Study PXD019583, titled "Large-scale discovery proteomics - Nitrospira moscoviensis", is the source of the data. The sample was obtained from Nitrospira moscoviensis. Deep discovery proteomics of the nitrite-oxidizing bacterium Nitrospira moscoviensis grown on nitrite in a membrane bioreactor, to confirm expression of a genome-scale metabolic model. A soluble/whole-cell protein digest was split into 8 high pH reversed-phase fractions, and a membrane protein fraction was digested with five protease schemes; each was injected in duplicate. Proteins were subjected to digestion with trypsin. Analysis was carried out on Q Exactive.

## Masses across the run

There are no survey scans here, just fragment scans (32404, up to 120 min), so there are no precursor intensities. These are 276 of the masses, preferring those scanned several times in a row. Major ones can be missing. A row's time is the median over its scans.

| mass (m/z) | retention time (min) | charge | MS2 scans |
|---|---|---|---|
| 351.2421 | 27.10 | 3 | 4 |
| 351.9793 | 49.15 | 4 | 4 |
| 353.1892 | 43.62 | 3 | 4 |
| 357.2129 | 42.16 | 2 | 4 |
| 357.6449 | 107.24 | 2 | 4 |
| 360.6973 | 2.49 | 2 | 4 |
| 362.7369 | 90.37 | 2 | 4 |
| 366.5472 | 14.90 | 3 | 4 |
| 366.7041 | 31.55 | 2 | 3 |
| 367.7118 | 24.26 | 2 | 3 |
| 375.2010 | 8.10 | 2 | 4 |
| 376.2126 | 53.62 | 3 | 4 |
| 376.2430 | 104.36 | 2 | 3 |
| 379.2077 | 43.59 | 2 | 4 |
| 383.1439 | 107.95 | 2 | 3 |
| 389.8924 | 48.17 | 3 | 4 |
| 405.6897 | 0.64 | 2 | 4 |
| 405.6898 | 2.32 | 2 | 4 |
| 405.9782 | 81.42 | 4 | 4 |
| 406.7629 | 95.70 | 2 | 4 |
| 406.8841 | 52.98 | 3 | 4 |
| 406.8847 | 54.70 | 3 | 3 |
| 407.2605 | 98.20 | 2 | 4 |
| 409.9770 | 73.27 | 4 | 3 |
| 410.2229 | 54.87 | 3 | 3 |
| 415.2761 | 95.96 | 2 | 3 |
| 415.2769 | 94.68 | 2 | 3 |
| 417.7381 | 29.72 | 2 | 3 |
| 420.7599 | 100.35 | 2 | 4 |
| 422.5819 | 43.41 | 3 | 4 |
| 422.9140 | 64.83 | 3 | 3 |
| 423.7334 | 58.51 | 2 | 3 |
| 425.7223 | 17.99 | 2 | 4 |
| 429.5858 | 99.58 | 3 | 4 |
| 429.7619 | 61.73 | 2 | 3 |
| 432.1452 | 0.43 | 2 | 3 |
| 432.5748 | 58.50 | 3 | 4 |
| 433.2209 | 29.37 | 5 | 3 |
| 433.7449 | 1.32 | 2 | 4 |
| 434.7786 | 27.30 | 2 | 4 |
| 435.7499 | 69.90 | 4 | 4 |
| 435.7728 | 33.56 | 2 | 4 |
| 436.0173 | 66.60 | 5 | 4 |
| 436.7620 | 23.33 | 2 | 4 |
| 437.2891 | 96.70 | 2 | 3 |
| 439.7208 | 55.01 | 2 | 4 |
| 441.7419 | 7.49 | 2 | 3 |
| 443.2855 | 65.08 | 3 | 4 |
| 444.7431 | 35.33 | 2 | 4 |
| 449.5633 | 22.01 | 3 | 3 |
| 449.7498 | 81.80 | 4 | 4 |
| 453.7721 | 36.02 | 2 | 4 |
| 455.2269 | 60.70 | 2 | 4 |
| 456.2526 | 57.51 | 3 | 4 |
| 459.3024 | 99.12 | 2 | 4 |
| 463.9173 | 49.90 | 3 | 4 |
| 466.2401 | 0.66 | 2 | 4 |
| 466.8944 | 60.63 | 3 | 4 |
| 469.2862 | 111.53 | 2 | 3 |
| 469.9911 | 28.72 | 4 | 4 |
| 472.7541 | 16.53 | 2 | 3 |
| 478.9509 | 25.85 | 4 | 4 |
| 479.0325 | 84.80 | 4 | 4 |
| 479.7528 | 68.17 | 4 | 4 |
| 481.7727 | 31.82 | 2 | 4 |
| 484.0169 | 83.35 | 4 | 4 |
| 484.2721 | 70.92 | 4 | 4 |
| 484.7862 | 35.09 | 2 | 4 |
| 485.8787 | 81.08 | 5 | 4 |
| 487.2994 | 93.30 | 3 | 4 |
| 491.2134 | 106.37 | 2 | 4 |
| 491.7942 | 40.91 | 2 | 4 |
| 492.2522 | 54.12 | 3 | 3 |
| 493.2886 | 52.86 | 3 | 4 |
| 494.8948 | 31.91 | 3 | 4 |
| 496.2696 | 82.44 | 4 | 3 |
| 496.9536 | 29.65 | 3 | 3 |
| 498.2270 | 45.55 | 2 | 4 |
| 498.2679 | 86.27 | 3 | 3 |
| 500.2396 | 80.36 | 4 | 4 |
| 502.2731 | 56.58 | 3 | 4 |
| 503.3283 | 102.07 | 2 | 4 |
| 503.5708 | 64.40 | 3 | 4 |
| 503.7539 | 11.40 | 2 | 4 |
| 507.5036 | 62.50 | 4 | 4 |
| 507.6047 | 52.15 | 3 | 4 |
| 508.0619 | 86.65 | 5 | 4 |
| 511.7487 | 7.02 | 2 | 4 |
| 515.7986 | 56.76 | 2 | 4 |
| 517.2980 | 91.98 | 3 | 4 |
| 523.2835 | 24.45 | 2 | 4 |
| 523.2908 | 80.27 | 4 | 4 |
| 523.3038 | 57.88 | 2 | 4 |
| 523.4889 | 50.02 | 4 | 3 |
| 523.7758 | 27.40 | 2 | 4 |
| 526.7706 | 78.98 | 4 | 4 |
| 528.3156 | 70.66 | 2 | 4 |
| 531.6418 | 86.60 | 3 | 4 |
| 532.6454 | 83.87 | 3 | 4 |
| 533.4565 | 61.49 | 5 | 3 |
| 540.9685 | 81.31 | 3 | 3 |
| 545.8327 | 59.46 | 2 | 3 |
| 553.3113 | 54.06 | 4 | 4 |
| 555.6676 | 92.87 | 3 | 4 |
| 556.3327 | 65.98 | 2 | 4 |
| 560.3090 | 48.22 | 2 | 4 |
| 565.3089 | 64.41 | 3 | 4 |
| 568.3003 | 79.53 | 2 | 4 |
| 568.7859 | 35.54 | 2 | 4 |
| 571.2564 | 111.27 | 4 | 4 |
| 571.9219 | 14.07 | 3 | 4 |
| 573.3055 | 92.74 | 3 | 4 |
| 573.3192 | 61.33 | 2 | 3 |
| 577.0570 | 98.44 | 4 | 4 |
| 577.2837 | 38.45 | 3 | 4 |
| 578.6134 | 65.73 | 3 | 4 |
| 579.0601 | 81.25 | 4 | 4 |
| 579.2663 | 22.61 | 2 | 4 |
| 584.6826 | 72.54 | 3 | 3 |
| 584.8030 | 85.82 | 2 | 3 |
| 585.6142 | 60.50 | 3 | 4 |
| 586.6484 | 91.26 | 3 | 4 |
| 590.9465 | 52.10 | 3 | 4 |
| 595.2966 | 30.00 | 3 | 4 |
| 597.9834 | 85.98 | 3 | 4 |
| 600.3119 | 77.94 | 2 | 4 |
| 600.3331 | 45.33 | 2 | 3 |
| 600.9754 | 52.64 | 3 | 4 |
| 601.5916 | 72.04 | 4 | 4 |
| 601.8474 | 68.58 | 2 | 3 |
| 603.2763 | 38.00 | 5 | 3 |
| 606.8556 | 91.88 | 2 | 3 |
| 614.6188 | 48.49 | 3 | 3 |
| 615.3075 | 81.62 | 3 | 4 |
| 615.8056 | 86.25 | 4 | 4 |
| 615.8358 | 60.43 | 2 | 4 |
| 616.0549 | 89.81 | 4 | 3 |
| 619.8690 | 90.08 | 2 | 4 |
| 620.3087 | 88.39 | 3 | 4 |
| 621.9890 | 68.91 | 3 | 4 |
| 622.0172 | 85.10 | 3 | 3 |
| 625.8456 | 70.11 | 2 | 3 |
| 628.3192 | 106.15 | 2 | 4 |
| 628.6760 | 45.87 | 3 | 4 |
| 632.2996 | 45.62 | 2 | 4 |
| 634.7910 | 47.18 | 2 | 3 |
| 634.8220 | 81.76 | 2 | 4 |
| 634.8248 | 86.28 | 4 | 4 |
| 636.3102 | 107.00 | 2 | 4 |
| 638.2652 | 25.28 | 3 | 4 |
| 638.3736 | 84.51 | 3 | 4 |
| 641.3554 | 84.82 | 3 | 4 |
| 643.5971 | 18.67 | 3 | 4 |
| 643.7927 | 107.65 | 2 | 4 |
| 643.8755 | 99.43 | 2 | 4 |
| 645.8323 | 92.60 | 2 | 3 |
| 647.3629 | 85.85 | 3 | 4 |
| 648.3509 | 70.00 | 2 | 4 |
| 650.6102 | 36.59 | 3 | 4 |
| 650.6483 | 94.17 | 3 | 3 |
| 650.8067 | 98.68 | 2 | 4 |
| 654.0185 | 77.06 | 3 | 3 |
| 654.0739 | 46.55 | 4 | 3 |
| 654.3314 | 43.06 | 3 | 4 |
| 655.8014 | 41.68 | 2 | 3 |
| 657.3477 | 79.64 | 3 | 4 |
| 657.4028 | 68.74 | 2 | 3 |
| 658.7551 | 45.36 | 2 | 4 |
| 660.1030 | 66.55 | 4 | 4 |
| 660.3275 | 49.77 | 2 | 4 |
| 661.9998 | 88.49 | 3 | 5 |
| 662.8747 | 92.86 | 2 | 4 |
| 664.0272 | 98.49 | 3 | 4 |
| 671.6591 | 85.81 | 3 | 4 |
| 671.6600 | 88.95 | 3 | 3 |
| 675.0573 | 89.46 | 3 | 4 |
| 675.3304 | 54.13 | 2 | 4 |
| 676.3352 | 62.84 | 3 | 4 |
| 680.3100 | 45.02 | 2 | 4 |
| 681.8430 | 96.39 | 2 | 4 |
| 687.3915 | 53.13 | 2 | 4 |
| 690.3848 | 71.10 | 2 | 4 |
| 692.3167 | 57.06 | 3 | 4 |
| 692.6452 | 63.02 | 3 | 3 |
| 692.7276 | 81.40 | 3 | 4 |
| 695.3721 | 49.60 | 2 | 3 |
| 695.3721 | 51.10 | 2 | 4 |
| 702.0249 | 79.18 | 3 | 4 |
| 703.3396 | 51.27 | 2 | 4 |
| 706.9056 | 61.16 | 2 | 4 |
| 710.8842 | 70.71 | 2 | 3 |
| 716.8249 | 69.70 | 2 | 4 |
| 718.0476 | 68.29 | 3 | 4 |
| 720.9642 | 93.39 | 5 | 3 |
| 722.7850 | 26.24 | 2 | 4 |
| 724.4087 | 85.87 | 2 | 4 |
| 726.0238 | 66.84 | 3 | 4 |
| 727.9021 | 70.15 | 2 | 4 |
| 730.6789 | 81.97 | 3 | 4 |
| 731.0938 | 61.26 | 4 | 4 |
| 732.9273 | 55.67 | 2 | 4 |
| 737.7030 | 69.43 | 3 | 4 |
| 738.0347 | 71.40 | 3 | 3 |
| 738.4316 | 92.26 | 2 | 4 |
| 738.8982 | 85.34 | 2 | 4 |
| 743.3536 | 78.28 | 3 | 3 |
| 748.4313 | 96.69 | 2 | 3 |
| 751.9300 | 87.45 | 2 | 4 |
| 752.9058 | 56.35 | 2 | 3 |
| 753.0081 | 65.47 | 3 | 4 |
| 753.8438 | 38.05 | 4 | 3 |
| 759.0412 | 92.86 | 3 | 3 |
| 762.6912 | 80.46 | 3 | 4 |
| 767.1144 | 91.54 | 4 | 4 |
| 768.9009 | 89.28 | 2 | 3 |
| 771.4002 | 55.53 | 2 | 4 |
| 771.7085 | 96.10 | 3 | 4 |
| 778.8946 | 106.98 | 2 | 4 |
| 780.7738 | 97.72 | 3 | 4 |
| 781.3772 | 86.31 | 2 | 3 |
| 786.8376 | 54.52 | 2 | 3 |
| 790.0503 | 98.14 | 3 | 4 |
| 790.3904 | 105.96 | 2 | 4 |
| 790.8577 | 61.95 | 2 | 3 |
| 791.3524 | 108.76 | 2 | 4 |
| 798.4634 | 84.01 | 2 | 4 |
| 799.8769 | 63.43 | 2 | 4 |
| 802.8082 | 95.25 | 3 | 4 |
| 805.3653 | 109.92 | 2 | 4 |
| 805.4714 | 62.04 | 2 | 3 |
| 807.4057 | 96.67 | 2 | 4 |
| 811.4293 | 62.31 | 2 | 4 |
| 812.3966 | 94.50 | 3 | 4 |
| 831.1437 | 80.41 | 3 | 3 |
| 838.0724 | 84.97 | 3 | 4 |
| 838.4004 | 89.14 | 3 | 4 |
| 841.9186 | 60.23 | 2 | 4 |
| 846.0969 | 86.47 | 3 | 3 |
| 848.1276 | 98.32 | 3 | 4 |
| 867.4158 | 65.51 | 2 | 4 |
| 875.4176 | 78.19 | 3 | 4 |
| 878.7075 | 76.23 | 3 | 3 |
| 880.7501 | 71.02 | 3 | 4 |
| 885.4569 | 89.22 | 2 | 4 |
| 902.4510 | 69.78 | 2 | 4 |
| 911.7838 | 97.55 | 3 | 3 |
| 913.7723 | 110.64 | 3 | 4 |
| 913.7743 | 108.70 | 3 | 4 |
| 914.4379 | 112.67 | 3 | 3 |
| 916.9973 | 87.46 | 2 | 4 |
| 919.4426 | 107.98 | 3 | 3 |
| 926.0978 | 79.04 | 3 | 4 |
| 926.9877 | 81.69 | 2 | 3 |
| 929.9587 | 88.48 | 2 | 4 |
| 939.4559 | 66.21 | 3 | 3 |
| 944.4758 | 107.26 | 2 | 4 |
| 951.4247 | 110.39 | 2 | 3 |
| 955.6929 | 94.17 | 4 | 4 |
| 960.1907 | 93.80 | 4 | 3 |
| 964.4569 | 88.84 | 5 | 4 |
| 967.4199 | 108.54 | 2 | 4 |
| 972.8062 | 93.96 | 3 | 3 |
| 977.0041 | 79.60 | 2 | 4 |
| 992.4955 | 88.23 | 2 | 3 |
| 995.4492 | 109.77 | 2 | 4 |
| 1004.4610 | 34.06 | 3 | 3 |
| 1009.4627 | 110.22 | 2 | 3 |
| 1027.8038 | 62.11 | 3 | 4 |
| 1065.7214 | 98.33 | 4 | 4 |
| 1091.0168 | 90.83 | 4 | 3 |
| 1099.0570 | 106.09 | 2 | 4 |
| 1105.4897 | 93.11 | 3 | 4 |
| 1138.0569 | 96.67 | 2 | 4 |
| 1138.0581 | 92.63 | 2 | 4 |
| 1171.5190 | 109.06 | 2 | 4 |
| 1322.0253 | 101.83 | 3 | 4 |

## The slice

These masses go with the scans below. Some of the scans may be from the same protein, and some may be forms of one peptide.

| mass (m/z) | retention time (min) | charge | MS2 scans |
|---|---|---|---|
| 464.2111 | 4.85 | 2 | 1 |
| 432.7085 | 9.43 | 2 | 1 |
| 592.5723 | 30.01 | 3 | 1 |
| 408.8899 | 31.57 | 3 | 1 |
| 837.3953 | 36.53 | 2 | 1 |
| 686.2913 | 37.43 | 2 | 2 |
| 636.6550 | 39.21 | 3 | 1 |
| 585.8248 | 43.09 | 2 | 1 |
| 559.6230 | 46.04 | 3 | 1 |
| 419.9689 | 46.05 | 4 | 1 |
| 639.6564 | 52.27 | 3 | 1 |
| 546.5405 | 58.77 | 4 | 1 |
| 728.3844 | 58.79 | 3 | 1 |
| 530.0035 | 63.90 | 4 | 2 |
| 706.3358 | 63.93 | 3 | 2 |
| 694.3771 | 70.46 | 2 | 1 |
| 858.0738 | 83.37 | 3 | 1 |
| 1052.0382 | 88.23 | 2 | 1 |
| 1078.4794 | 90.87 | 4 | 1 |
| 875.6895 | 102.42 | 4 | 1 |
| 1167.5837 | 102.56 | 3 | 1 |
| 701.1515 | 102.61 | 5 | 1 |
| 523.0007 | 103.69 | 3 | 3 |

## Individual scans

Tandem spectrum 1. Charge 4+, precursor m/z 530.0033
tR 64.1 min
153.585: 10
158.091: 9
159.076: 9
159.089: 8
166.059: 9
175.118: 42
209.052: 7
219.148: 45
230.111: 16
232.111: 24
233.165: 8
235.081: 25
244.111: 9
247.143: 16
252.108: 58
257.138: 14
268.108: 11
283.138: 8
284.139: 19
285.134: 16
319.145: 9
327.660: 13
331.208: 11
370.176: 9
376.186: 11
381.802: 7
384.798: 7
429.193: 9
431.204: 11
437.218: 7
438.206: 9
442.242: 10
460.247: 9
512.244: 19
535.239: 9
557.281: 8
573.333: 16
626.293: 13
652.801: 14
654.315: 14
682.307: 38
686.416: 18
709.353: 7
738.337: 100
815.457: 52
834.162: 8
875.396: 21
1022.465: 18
Peaks accounted for: y1-17 at 158.091; immonium W at 159.089; y1 at 175.118; internal TQ at 230.111; b2-17 at 235.081; b2 at 252.108; internal FH-28 at 257.138; internal PW at 284.139; internal FH at 285.134; y7-18^2 at 429.193; internal PWF at 431.204; y7^2 at 438.206; y4 at 512.244; b4 at 535.239; y10^2 at 626.293; y11-18^2 at 652.801; a5 at 654.315; b5 at 682.307; y6 at 738.337; y7 at 875.396; y8 at 1022.465
Candidate: NHPWFLATQFHPEYSSR [very strong, 99%]
Protein: CTP synthase (pyrG, A0A0K2GFH0)

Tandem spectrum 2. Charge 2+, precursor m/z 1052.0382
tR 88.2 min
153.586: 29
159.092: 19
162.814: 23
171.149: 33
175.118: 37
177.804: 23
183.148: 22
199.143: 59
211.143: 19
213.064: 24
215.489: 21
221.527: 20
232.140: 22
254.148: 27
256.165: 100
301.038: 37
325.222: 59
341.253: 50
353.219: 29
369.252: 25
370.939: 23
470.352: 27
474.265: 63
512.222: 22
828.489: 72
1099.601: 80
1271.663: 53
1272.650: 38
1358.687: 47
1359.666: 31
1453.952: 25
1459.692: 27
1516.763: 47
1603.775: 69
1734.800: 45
Peaks accounted for: a2 at 171.149; y1 at 175.118; b2 at 199.143; y2 at 232.140; b3 at 256.165; a4 at 341.253; b4 at 369.252; y4 at 474.265; y8 at 828.489; y11 at 1099.601; y13 at 1271.663; y14 at 1358.687; y16 at 1516.763; y17 at 1603.775; y18 at 1734.800
Candidate: VVGLMSGTSGDGVDAALVEIGR [very strong, 99%]
Protein: Anhydro-N-acetylmuramic acid kinase (anmK, A0A0K2G7A3)

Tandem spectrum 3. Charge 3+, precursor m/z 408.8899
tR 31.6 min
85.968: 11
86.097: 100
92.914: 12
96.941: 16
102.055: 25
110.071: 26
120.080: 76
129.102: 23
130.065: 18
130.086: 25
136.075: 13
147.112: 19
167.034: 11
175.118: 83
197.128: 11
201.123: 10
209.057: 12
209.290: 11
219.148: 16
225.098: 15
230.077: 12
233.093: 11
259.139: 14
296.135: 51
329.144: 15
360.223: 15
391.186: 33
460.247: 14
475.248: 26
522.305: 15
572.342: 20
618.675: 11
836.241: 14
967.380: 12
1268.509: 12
Peaks accounted for: immonium L/I at 86.097; immonium E at 102.055; immonium H at 110.071; y1-18 at 129.102; y1-17 at 130.086; y1 at 147.112; b2 at 225.098; internal DGG at 230.077; b3 at 296.135; internal VDGG at 329.144; y4 at 360.223; y5 at 475.248; b5 at 522.305
Candidate: SHALLEVDGGVK [very strong, 99%]
Protein: Ribulose-phosphate 3-epimerase (cbbE, A0A0K2G709)

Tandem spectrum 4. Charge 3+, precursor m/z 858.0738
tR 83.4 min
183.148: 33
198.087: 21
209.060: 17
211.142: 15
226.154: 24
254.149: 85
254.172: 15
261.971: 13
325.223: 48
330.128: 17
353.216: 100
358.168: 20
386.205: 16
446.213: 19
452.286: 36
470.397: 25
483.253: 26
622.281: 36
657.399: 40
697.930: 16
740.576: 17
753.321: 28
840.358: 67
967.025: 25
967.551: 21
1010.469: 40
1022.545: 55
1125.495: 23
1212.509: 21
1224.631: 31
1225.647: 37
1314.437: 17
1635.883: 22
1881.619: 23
Peaks accounted for: b5 at 358.168; y4-18 at 446.213; y6 at 622.281; y7 at 753.321; y8 at 840.358; y10 at 1010.469; y11 at 1125.495; y12 at 1212.509
Candidate: AAGGTPIEYNTIAVSDGISMGTEGMK with an M+2 precursor [strong, 90%]
Protein: Dihydroxy-acid dehydratase (ilvD, A0A0K2GGT9)

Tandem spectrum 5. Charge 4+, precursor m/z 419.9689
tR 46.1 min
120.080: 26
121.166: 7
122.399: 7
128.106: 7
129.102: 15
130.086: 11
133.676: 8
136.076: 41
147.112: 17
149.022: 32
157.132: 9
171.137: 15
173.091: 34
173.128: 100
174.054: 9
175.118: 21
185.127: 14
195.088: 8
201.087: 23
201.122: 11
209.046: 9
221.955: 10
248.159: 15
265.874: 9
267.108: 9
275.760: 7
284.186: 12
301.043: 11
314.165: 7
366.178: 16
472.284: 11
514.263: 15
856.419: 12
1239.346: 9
Peaks accounted for: y1-18 at 129.102; y1-17 at 130.086; y1 at 147.112; a2 at 173.128; b2 at 201.122; y2 at 248.159; internal IDH at 366.178; y4 at 514.263; y8 at 856.419
Candidate: SLAEALVHGGIDHETK [strong, 90%]
Protein: CTP synthase (pyrG, A0A0K2GFH0)

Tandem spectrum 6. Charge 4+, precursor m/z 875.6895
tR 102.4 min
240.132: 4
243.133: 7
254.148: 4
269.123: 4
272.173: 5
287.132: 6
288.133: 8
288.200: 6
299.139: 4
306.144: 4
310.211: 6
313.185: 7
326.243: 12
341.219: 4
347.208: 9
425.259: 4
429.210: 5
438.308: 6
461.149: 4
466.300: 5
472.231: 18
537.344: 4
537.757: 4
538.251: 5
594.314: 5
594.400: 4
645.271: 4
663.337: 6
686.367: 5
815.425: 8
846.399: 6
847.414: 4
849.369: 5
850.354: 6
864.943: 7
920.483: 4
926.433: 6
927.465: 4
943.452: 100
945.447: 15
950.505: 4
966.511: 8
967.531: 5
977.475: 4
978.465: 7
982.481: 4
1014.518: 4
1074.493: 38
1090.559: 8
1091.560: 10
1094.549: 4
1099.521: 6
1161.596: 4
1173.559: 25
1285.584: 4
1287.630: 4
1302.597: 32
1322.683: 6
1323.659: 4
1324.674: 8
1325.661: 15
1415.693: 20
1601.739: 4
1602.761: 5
Peaks accounted for: internal IE at 243.133; internal ANT-18 at 269.123; internal ANT at 287.132; internal TW at 288.133; y2 at 288.200; internal GFT at 306.144; internal PIV at 310.211; y3 at 425.259; internal WIE at 429.210; internal KPIV at 438.308; internal TDED at 461.149; internal PIVGV at 466.300; y7^2 at 472.231; y8^2 at 537.757; y5 at 686.367; y6 at 846.399; y7-17 at 926.433; y24^3 at 927.465; y7 at 943.452; y8 at 1074.493; b21-18^2 at 1090.559; y28^3 at 1091.560; y9 at 1173.559; y10-17 at 1285.584; y10 at 1302.597; y23-17^2 at 1324.674; y11 at 1415.693; y12 at 1601.739
Candidate: AVGFTDEDLAKPIVGVANTWIEVMPC[Carbamidomethyl]NFHLR [strong, 90%]
Protein: Dihydroxy-acid dehydratase (ilvD, A0A0K2GGT9)

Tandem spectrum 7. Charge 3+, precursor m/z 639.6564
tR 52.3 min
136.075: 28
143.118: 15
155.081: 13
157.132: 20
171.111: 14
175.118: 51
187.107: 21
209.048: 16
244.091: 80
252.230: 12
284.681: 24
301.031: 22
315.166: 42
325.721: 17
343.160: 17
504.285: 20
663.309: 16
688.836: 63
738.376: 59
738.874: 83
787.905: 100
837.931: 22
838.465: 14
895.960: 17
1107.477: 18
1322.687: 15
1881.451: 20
Peaks accounted for: immonium Y at 136.075; internal GP at 155.081; y1 at 175.118; b3 at 244.091; a4 at 315.166; b4 at 343.160; y13^2 at 688.836; y14^2 at 738.376; y14^2 isotope at 738.874; y15^2 at 787.905; y11 at 1107.477
Candidate: AGDVVVIRYEGPSGGPGMR [strong, 90%]
Protein: Dihydroxy-acid dehydratase (ilvD, A0A0K2GGT9)

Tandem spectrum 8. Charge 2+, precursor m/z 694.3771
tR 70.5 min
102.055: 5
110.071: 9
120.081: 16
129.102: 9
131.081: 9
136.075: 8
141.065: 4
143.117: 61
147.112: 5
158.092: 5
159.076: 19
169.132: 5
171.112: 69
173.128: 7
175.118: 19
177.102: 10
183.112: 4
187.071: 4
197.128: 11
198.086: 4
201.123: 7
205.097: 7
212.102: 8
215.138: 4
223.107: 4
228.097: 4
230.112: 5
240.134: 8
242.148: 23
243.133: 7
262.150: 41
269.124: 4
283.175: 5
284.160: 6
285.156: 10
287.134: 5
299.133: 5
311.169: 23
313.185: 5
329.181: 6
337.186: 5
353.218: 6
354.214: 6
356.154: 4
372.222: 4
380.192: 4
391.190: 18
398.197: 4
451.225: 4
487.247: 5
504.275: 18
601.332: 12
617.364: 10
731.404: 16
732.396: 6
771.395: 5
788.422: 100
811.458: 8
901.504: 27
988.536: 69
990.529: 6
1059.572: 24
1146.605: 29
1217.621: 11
Peaks accounted for: immonium E at 102.055; internal AS-28 at 131.081; internal AS-18 at 141.065; a2 at 143.117; y1-17 at 158.092; internal AS at 159.076; b2 at 171.112; internal SI-28 at 173.128; y1 at 175.118; internal SI-18 at 183.112; internal SI at 201.123; internal ASA-18 at 212.102; internal LE-28 at 215.138; internal ASA at 230.112; b3 at 242.148; internal LE at 243.133; y2 at 262.150; internal IGN at 285.156; b4-18 at 311.169; b4 at 329.181; y3 at 391.190; b6 at 487.247; y4 at 504.275; y5 at 617.364; y6 at 731.404; b9 at 771.395; y7 at 788.422; y8 at 901.504; y9 at 988.536; y10 at 1059.572; y11 at 1146.605
Candidate: GLASASIGNLLESR [very strong, 99%]
Protein: CTP synthase (pyrG, A0A0K2GFH0)

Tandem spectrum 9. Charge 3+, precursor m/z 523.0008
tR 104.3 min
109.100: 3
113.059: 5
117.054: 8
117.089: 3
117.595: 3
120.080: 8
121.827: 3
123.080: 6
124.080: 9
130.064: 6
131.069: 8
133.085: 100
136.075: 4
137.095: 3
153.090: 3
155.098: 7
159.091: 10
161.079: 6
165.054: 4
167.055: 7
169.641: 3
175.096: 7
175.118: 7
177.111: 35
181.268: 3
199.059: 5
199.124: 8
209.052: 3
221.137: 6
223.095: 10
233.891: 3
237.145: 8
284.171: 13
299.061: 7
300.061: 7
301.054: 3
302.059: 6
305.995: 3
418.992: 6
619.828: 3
Peaks accounted for: none made
Candidate: no peptide assigned

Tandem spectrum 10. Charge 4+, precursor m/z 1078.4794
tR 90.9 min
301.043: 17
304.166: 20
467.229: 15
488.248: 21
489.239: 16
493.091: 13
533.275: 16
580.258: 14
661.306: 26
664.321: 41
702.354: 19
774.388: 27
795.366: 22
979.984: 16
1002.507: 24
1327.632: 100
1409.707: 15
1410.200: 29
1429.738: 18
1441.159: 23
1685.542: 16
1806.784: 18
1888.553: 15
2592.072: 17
Peaks accounted for: y2 at 304.166; y3 at 467.229; b4 at 489.239; y5 at 661.306; y6 at 774.388; y8 at 1002.507; y16 at 1806.784
Candidate: LDPYIN[Deamidated]VDPGTMNPYQHGEVYVTDDGAETDLDLGHYER with an M+1 precursor [very weak, 25%]; alternatively LDPYINVDPGTMN[Deamidated]PYQHGEVYVTDDGAETDLDLGHYER with an M+1 precursor [very weak, 25%]; alternatively LDPYINVDPGTMNPYQ[Deamidated]HGEVYVTDDGAETDLDLGHYER with an M+1 precursor [very weak, 5%]
Protein: CTP synthase (pyrG, A0A0K2GFH0), if the peptide is right

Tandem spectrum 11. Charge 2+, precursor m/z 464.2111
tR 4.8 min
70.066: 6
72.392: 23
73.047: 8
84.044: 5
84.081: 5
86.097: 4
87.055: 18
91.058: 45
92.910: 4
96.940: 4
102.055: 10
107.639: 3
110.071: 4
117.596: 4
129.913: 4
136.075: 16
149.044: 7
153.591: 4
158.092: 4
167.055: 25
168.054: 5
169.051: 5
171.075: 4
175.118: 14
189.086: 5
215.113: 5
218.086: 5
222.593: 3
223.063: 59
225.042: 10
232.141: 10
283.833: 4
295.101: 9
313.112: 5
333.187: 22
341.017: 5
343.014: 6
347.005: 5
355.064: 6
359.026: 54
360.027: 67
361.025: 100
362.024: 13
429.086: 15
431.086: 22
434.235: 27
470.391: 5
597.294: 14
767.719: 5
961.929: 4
Peaks accounted for: immonium E-18 at 84.044; immonium N at 87.055; a1 at 102.055; immonium Y at 136.075; y1-17 at 158.092; y1 at 175.118; a2 at 189.086; y2-17 at 215.113; y2 at 232.141; b3-18 at 313.112; y3 at 333.187; y4 at 434.235; y5 at 597.294
Candidate: ESNYTTGR [very strong, 99%]
Protein: CTP synthase (pyrG, A0A0K2GFH0)

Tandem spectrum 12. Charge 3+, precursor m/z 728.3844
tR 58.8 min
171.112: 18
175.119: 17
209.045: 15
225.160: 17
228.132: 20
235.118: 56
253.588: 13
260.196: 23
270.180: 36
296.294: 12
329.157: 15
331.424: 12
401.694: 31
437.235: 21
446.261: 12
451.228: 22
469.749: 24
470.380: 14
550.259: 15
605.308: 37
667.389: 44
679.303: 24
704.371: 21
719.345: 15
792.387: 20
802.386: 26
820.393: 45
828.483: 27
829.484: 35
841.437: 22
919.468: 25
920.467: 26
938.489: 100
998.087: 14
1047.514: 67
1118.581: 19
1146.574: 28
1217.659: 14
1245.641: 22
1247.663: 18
Peaks accounted for: internal LG at 171.112; internal VQ at 228.132; internal PH at 235.118; y2 at 260.196; b3 at 329.157; b8-18^2 at 401.694; b9-18^2 at 451.228; y8^2 at 469.749; internal PHVTD at 550.259; b5 at 605.308; internal PHVTDE at 679.303; y6 at 704.371; b7 at 719.345; b8-18 at 802.386; b8 at 820.393; y7 at 841.437; b9 at 919.468; y8-18 at 920.467; y8 at 938.489; b10 at 1047.514; b11 at 1146.574; a12 at 1217.659; b12 at 1245.641; y11-17 at 1247.663
Candidate: RGDYLGGTVQVVPHVTDEIK [very strong, 99%]
Protein: CTP synthase (pyrG, A0A0K2GFH0)

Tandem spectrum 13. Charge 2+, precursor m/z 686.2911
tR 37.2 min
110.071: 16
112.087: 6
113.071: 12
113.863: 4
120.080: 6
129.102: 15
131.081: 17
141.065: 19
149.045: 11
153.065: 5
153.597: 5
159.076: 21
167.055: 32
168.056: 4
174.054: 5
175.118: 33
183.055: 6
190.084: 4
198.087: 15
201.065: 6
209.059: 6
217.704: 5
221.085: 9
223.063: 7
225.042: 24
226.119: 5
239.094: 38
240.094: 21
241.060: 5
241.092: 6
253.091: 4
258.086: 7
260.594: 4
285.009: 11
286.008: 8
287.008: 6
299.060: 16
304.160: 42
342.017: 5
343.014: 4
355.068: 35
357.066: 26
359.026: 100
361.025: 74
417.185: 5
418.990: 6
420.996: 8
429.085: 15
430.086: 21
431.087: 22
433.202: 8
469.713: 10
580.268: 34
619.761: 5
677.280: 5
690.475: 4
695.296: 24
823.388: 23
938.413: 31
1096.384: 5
Peaks accounted for: none made
Candidate: unknown

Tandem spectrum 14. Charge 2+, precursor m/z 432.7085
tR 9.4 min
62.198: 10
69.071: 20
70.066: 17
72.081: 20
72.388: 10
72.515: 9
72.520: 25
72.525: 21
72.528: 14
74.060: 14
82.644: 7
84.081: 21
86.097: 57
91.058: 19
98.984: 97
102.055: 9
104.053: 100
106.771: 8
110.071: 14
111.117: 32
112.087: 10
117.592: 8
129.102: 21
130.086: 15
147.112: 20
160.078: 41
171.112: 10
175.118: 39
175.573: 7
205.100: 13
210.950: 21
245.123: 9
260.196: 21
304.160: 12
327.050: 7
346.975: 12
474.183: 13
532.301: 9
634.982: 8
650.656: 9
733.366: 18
Peaks accounted for: immonium T at 74.060; immonium K-17 at 84.081; immonium L/I at 86.097; immonium E at 102.055; immonium M at 104.053; y1-18 at 129.102; y1-17 at 130.086; y1 at 147.112; a2 at 205.100; y2 at 260.196; internal TNEE at 474.183; y6 at 733.366
Candidate: MTNEELK [strong, 85%]
Protein: Dihydroxy-acid dehydratase (ilvD, A0A0K2GGT9)

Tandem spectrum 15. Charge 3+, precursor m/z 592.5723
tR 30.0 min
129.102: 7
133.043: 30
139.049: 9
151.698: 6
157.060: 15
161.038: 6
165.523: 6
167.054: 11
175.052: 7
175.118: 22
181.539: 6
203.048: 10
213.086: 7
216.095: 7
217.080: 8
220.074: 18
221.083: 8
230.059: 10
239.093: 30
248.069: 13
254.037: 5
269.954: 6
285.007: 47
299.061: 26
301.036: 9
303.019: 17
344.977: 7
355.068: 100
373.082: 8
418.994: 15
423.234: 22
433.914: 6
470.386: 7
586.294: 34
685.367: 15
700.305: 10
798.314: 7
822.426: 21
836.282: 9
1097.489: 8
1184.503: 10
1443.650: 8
Peaks accounted for: a1 at 133.043; y1 at 175.118; a2 at 220.074; b2-18 at 230.059; b2 at 248.069; y3 at 423.234; y4 at 586.294; y5 at 685.367; y11^2 at 700.305; y6 at 822.426; y8 at 1097.489; y9 at 1184.503
Candidate: C[Carbamidomethyl]SETNSC[Carbamidomethyl]DHVYFTR [very strong, 99%]
Protein: Outer membrane lipoprotein BamD-like domain-containing protein (NITMOv2_2231, A0A0K2GDF4)

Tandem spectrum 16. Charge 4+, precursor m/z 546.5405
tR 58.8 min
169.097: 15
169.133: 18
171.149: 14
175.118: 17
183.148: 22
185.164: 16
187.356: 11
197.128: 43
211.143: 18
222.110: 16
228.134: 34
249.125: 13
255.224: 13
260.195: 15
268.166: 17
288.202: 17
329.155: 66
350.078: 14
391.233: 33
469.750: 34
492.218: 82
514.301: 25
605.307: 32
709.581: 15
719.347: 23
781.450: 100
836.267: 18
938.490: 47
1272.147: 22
Same neutral mass as scan 12, in a different charge state and at about the same time. Recurring here: that scan's b3, b5, b7, y2, y8 and y8^2.
Peaks accounted for: internal LGG at 228.134; y2 at 260.195; b3 at 329.155; y8^2 at 469.750; b4 at 492.218; b5 at 605.307; b7 at 719.347; y8 at 938.490
Candidate: RGDYLGGTVQVVPHVTDEIK [strong, 90%]
Protein: CTP synthase (pyrG, A0A0K2GFH0)

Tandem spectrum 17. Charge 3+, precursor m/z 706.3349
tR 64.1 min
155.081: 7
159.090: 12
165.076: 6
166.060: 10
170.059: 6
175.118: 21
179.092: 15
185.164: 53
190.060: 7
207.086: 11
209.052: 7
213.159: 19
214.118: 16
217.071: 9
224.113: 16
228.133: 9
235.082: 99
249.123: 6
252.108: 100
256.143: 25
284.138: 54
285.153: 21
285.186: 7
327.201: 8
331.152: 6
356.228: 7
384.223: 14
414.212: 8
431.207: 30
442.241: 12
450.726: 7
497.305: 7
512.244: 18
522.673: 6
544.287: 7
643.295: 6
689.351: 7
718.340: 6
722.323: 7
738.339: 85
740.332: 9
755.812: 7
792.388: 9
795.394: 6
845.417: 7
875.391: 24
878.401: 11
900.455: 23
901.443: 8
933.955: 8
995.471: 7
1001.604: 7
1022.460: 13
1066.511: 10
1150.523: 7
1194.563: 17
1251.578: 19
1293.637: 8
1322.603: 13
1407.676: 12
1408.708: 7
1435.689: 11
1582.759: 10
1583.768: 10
The same neutral mass as scan 1, at another charge and at about the same time. Recurring here: scan 1's b2, y1, y4, y6, y7 and y8.
Peaks accounted for: immonium W at 159.090; y1 at 175.118; a2 at 224.113; b2-17 at 235.082; b2 at 252.108; internal PW-28 at 256.143; internal PW at 284.138; b3-18 at 331.152; internal PWF at 431.207; y4 at 512.244; internal PWFL at 544.287; y12^2 at 718.340; y6 at 738.339; b6 at 795.394; y7 at 875.391; y8 at 1022.460; y9 at 1150.523; y10 at 1251.578; y11 at 1322.603; y12 at 1435.689; y13 at 1582.759; y13 isotope at 1583.768
Candidate: NHPWFLATQFHPEYSSR [very strong, 99%]
Protein: CTP synthase (pyrG, A0A0K2GFH0)

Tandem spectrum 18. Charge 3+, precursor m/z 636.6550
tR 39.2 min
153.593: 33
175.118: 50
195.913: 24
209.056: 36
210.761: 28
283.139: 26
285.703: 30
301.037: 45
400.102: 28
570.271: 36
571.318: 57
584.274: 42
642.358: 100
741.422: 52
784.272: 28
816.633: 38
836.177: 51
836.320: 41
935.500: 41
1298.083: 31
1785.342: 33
Peaks accounted for: y1 at 175.118; y5 at 571.318; b12^2 at 584.274; y6 at 642.358; y7 at 741.422; y9 at 935.500
Candidate: FSGATHGLMAGHVAPEAVR [strong, 90%]
Protein: Dihydroxy-acid dehydratase (ilvD, A0A0K2GGT9)

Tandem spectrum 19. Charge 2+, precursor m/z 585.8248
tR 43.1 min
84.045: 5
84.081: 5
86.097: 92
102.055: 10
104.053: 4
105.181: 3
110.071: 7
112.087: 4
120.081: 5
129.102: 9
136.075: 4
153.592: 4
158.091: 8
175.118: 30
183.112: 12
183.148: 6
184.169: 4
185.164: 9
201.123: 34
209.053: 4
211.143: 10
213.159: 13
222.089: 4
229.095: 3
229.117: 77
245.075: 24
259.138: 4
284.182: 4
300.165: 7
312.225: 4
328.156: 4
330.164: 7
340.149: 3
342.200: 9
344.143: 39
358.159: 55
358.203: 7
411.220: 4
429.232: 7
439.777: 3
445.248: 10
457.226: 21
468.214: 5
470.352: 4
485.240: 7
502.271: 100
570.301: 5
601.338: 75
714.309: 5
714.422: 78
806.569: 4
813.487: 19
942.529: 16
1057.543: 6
Peaks accounted for: immonium E-18 at 84.045; immonium L/I at 86.097; immonium E at 102.055; immonium R-17 at 112.087; y1-17 at 158.091; y1 at 175.118; internal VL-28 at 185.164; a2 at 201.123; internal VL at 213.159; b2 at 229.117; internal DE at 245.075; internal VLV at 312.225; a3 at 330.164; b3-18 at 340.149; internal EVL at 342.200; internal DEV at 344.143; b3 at 358.159; a4 at 429.232; y5 at 445.248; b4 at 457.226; y6-17 at 485.240; y6 at 502.271; y7 at 601.338; y8 at 714.422; y9 at 813.487; y10 at 942.529
Candidate: IDEVLVGGGGVR [very strong, 99%]
Protein: Anhydro-N-acetylmuramic acid kinase (anmK, A0A0K2G7A3)

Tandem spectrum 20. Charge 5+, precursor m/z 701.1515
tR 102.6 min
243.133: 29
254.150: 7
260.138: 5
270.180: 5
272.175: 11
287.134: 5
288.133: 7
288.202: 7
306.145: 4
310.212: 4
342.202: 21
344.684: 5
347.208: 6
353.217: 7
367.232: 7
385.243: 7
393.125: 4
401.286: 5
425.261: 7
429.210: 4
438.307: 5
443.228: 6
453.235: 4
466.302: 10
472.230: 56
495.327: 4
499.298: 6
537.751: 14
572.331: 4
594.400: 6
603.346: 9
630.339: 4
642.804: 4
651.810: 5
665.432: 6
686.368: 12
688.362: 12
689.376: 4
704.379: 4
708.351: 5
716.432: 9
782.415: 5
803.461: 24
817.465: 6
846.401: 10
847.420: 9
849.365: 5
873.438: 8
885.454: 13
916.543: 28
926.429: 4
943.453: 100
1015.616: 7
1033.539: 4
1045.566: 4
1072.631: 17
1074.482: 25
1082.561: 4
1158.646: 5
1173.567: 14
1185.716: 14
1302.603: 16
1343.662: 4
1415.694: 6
Peaks accounted for: internal IE at 243.133; internal TW-28 at 260.138; internal IVG at 270.180; internal TW at 288.133; y2 at 288.202; internal GFT at 306.145; internal PIV at 310.212; internal IEV at 342.202; internal PIVG at 367.232; y3 at 425.261; internal WIE at 429.210; internal KPIV at 438.307; internal PIVGV at 466.302; y7^2 at 472.230; y8^2 at 537.751; y4 at 572.331; y10-18^2 at 642.804; y10^2 at 651.810; y5 at 686.368; y11^2 at 708.351; y6 at 846.401; y7-17 at 926.429; y7 at 943.453; y8 at 1074.482; y9 at 1173.567; y10 at 1302.603; y11 at 1415.694
Candidate: AVGFTDEDLAKPIVGVAN[Deamidated]TWIEVMPC[Carbamidomethyl]NFHLR with an M+1 precursor [weak, 50%]; alternatively AVGFTDEDLAKPIVGVANTWIEVMPC[Carbamidomethyl]NFHLR with an M+2 precursor [weak, 40%]
Protein: Dihydroxy-acid dehydratase (ilvD, A0A0K2GGT9)

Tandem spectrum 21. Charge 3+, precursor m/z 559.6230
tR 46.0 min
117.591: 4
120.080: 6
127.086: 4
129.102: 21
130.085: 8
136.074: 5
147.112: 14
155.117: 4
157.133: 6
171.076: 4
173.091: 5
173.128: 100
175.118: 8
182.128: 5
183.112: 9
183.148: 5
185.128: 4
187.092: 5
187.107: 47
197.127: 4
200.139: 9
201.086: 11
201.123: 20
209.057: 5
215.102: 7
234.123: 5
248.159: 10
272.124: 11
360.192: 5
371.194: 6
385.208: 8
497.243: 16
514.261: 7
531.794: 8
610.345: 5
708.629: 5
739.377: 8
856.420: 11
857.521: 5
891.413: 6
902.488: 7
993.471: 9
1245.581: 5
The same neutral mass as scan 5, at another charge and at about the same time. Recurring here: scan 5's b2, y1, y2, y4 and y8.
Peaks accounted for: y1-18 at 129.102; y1-17 at 130.085; y1 at 147.112; internal LA-28 at 157.133; internal AE-28 at 173.091; a2 at 173.128; b2-18 at 183.112; internal LA at 185.128; internal AE at 201.086; b2 at 201.123; y2 at 248.159; internal AEA at 272.124; internal LAEA at 385.208; y9^2 at 497.243; y4 at 514.261; y8 at 856.420; y9 at 993.471
Candidate: SLAEALVHGGIDHETK [strong, 90%]
Protein: CTP synthase (pyrG, A0A0K2GFH0)

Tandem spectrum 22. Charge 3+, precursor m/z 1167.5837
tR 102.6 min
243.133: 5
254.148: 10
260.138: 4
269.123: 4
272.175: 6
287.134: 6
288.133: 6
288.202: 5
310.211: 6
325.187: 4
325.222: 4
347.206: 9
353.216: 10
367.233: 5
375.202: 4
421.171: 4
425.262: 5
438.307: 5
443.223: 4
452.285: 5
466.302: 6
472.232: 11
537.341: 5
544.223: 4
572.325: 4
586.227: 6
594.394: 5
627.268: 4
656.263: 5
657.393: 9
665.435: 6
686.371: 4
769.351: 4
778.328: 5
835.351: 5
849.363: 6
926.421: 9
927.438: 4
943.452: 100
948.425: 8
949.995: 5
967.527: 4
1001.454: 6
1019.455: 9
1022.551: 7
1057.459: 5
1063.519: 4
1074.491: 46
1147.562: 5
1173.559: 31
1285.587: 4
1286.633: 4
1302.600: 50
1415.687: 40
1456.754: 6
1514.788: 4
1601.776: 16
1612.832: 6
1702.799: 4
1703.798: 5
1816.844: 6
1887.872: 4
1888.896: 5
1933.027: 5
Peaks accounted for: internal IE at 243.133; internal TW-28 at 260.138; internal ANT-18 at 269.123; internal ANT at 287.134; internal TW at 288.133; y2 at 288.202; internal PIV at 310.211; a4 at 347.206; internal PIVG at 367.233; b4 at 375.202; internal GFTD at 421.171; y3 at 425.262; internal KPIV at 438.307; internal PIVGV at 466.302; y7^2 at 472.232; y4 at 572.325; y5 at 686.371; b8 at 835.351; y7-17 at 926.421; y7 at 943.452; b9 at 948.425; b19^2 at 949.995; b10-18 at 1001.454; b10 at 1019.455; y8-17 at 1057.459; y18-17^2 at 1063.519; y8 at 1074.491; b11 at 1147.562; y9 at 1173.559; y10-17 at 1285.587; y10 at 1302.600; y11 at 1415.687; b14 at 1456.754; y12 at 1601.776; b16 at 1612.832; y13 at 1702.799; y13 isotope at 1703.798; y14 at 1816.844; y15 at 1887.872
Candidate: AVGFTDEDLAKPIVGVANTWIEVMPC[Carbamidomethyl]NFHLR with an M+1 precursor [very strong, 99%]
Protein: Dihydroxy-acid dehydratase (ilvD, A0A0K2GGT9)

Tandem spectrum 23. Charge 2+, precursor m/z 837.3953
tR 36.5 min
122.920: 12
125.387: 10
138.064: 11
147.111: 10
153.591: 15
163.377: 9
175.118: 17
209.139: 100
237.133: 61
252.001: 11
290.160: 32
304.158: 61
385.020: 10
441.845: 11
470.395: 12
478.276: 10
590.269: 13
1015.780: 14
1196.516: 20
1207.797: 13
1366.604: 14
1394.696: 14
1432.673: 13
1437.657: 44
Peaks accounted for: y1 at 175.118; a2 at 209.139; b2 at 237.133; b3-18 at 290.160; y2 at 304.158; b5 at 478.276; y11 at 1196.516; y13 at 1366.604; y14 at 1437.657
Candidate: HVAGLTGANSAEFDER [strong, 90%]
Protein: CTP synthase (pyrG, A0A0K2GFH0)

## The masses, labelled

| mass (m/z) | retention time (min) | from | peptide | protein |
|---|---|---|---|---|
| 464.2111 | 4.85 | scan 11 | ESNYTTGR | pyrG |
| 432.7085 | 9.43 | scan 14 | MTNEELK | ilvD |
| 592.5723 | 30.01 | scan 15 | C[Carbamidomethyl]SETNSC[Carbamidomethyl]DHVYFTR | Outer membrane lipoprotein BamD-like domain-containing protein (A0A0K2GDF4) |
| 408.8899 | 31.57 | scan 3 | SHALLEVDGGVK | cbbE |
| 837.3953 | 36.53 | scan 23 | HVAGLTGANSAEFDER | pyrG |
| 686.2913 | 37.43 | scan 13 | not assigned | - |
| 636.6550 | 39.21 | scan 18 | FSGATHGLMAGHVAPEAVR | ilvD |
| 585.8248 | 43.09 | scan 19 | IDEVLVGGGGVR | anmK |
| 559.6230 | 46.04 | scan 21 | SLAEALVHGGIDHETK | pyrG |
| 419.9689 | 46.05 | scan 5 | SLAEALVHGGIDHETK | pyrG |
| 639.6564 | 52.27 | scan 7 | AGDVVVIRYEGPSGGPGMR | ilvD |
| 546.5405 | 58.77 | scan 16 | RGDYLGGTVQVVPHVTDEIK | pyrG |
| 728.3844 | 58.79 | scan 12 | RGDYLGGTVQVVPHVTDEIK | pyrG |
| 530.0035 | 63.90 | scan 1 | NHPWFLATQFHPEYSSR | pyrG |
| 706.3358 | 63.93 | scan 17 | NHPWFLATQFHPEYSSR | pyrG |
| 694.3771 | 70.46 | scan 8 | GLASASIGNLLESR | pyrG |
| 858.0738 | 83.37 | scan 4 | AAGGTPIEYNTIAVSDGISMGTEGMK with an M+2 precursor | ilvD |
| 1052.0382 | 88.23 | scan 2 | VVGLMSGTSGDGVDAALVEIGR | anmK |
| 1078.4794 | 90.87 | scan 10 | LDPYIN[Deamidated]VDPGTMNPYQHGEVYVTDDGAETDLDLGHYER with an M+1 precursor (only a guess) | pyrG, if the peptide is right |
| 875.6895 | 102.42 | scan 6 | AVGFTDEDLAKPIVGVANTWIEVMPC[Carbamidomethyl]NFHLR | ilvD |
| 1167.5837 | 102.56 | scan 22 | AVGFTDEDLAKPIVGVANTWIEVMPC[Carbamidomethyl]NFHLR with an M+1 precursor | ilvD |
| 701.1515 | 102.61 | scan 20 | AVGFTDEDLAKPIVGVAN[Deamidated]TWIEVMPC[Carbamidomethyl]NFHLR with an M+1 precursor (uncertain) | ilvD |
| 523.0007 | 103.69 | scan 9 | not assigned | - |

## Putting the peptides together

- Scans 1, 5, 8, 11, 12, 16, 17, 21 and 23: 6 peptides of CTP synthase (pyrG, A0A0K2GFH0). These scans cover residues 18-31, 86-93, 104-123, 306-321, 392-407 and 495-511 of its 533 residues. Scan 10 may belong here too.
- Scans 2 and 19: 2 peptides of Anhydro-N-acetylmuramic acid kinase (anmK, A0A0K2G7A3). These scans cover residues 3-24 and 302-313 of its 398 residues.
- Scans 4, 6, 7, 14, 18, 20 and 22: 5 peptides of Dihydroxy-acid dehydratase (ilvD, A0A0K2GGT9). These scans cover residues 27-57, 69-94, 178-184, 428-446 and 472-490 of its 557 residues.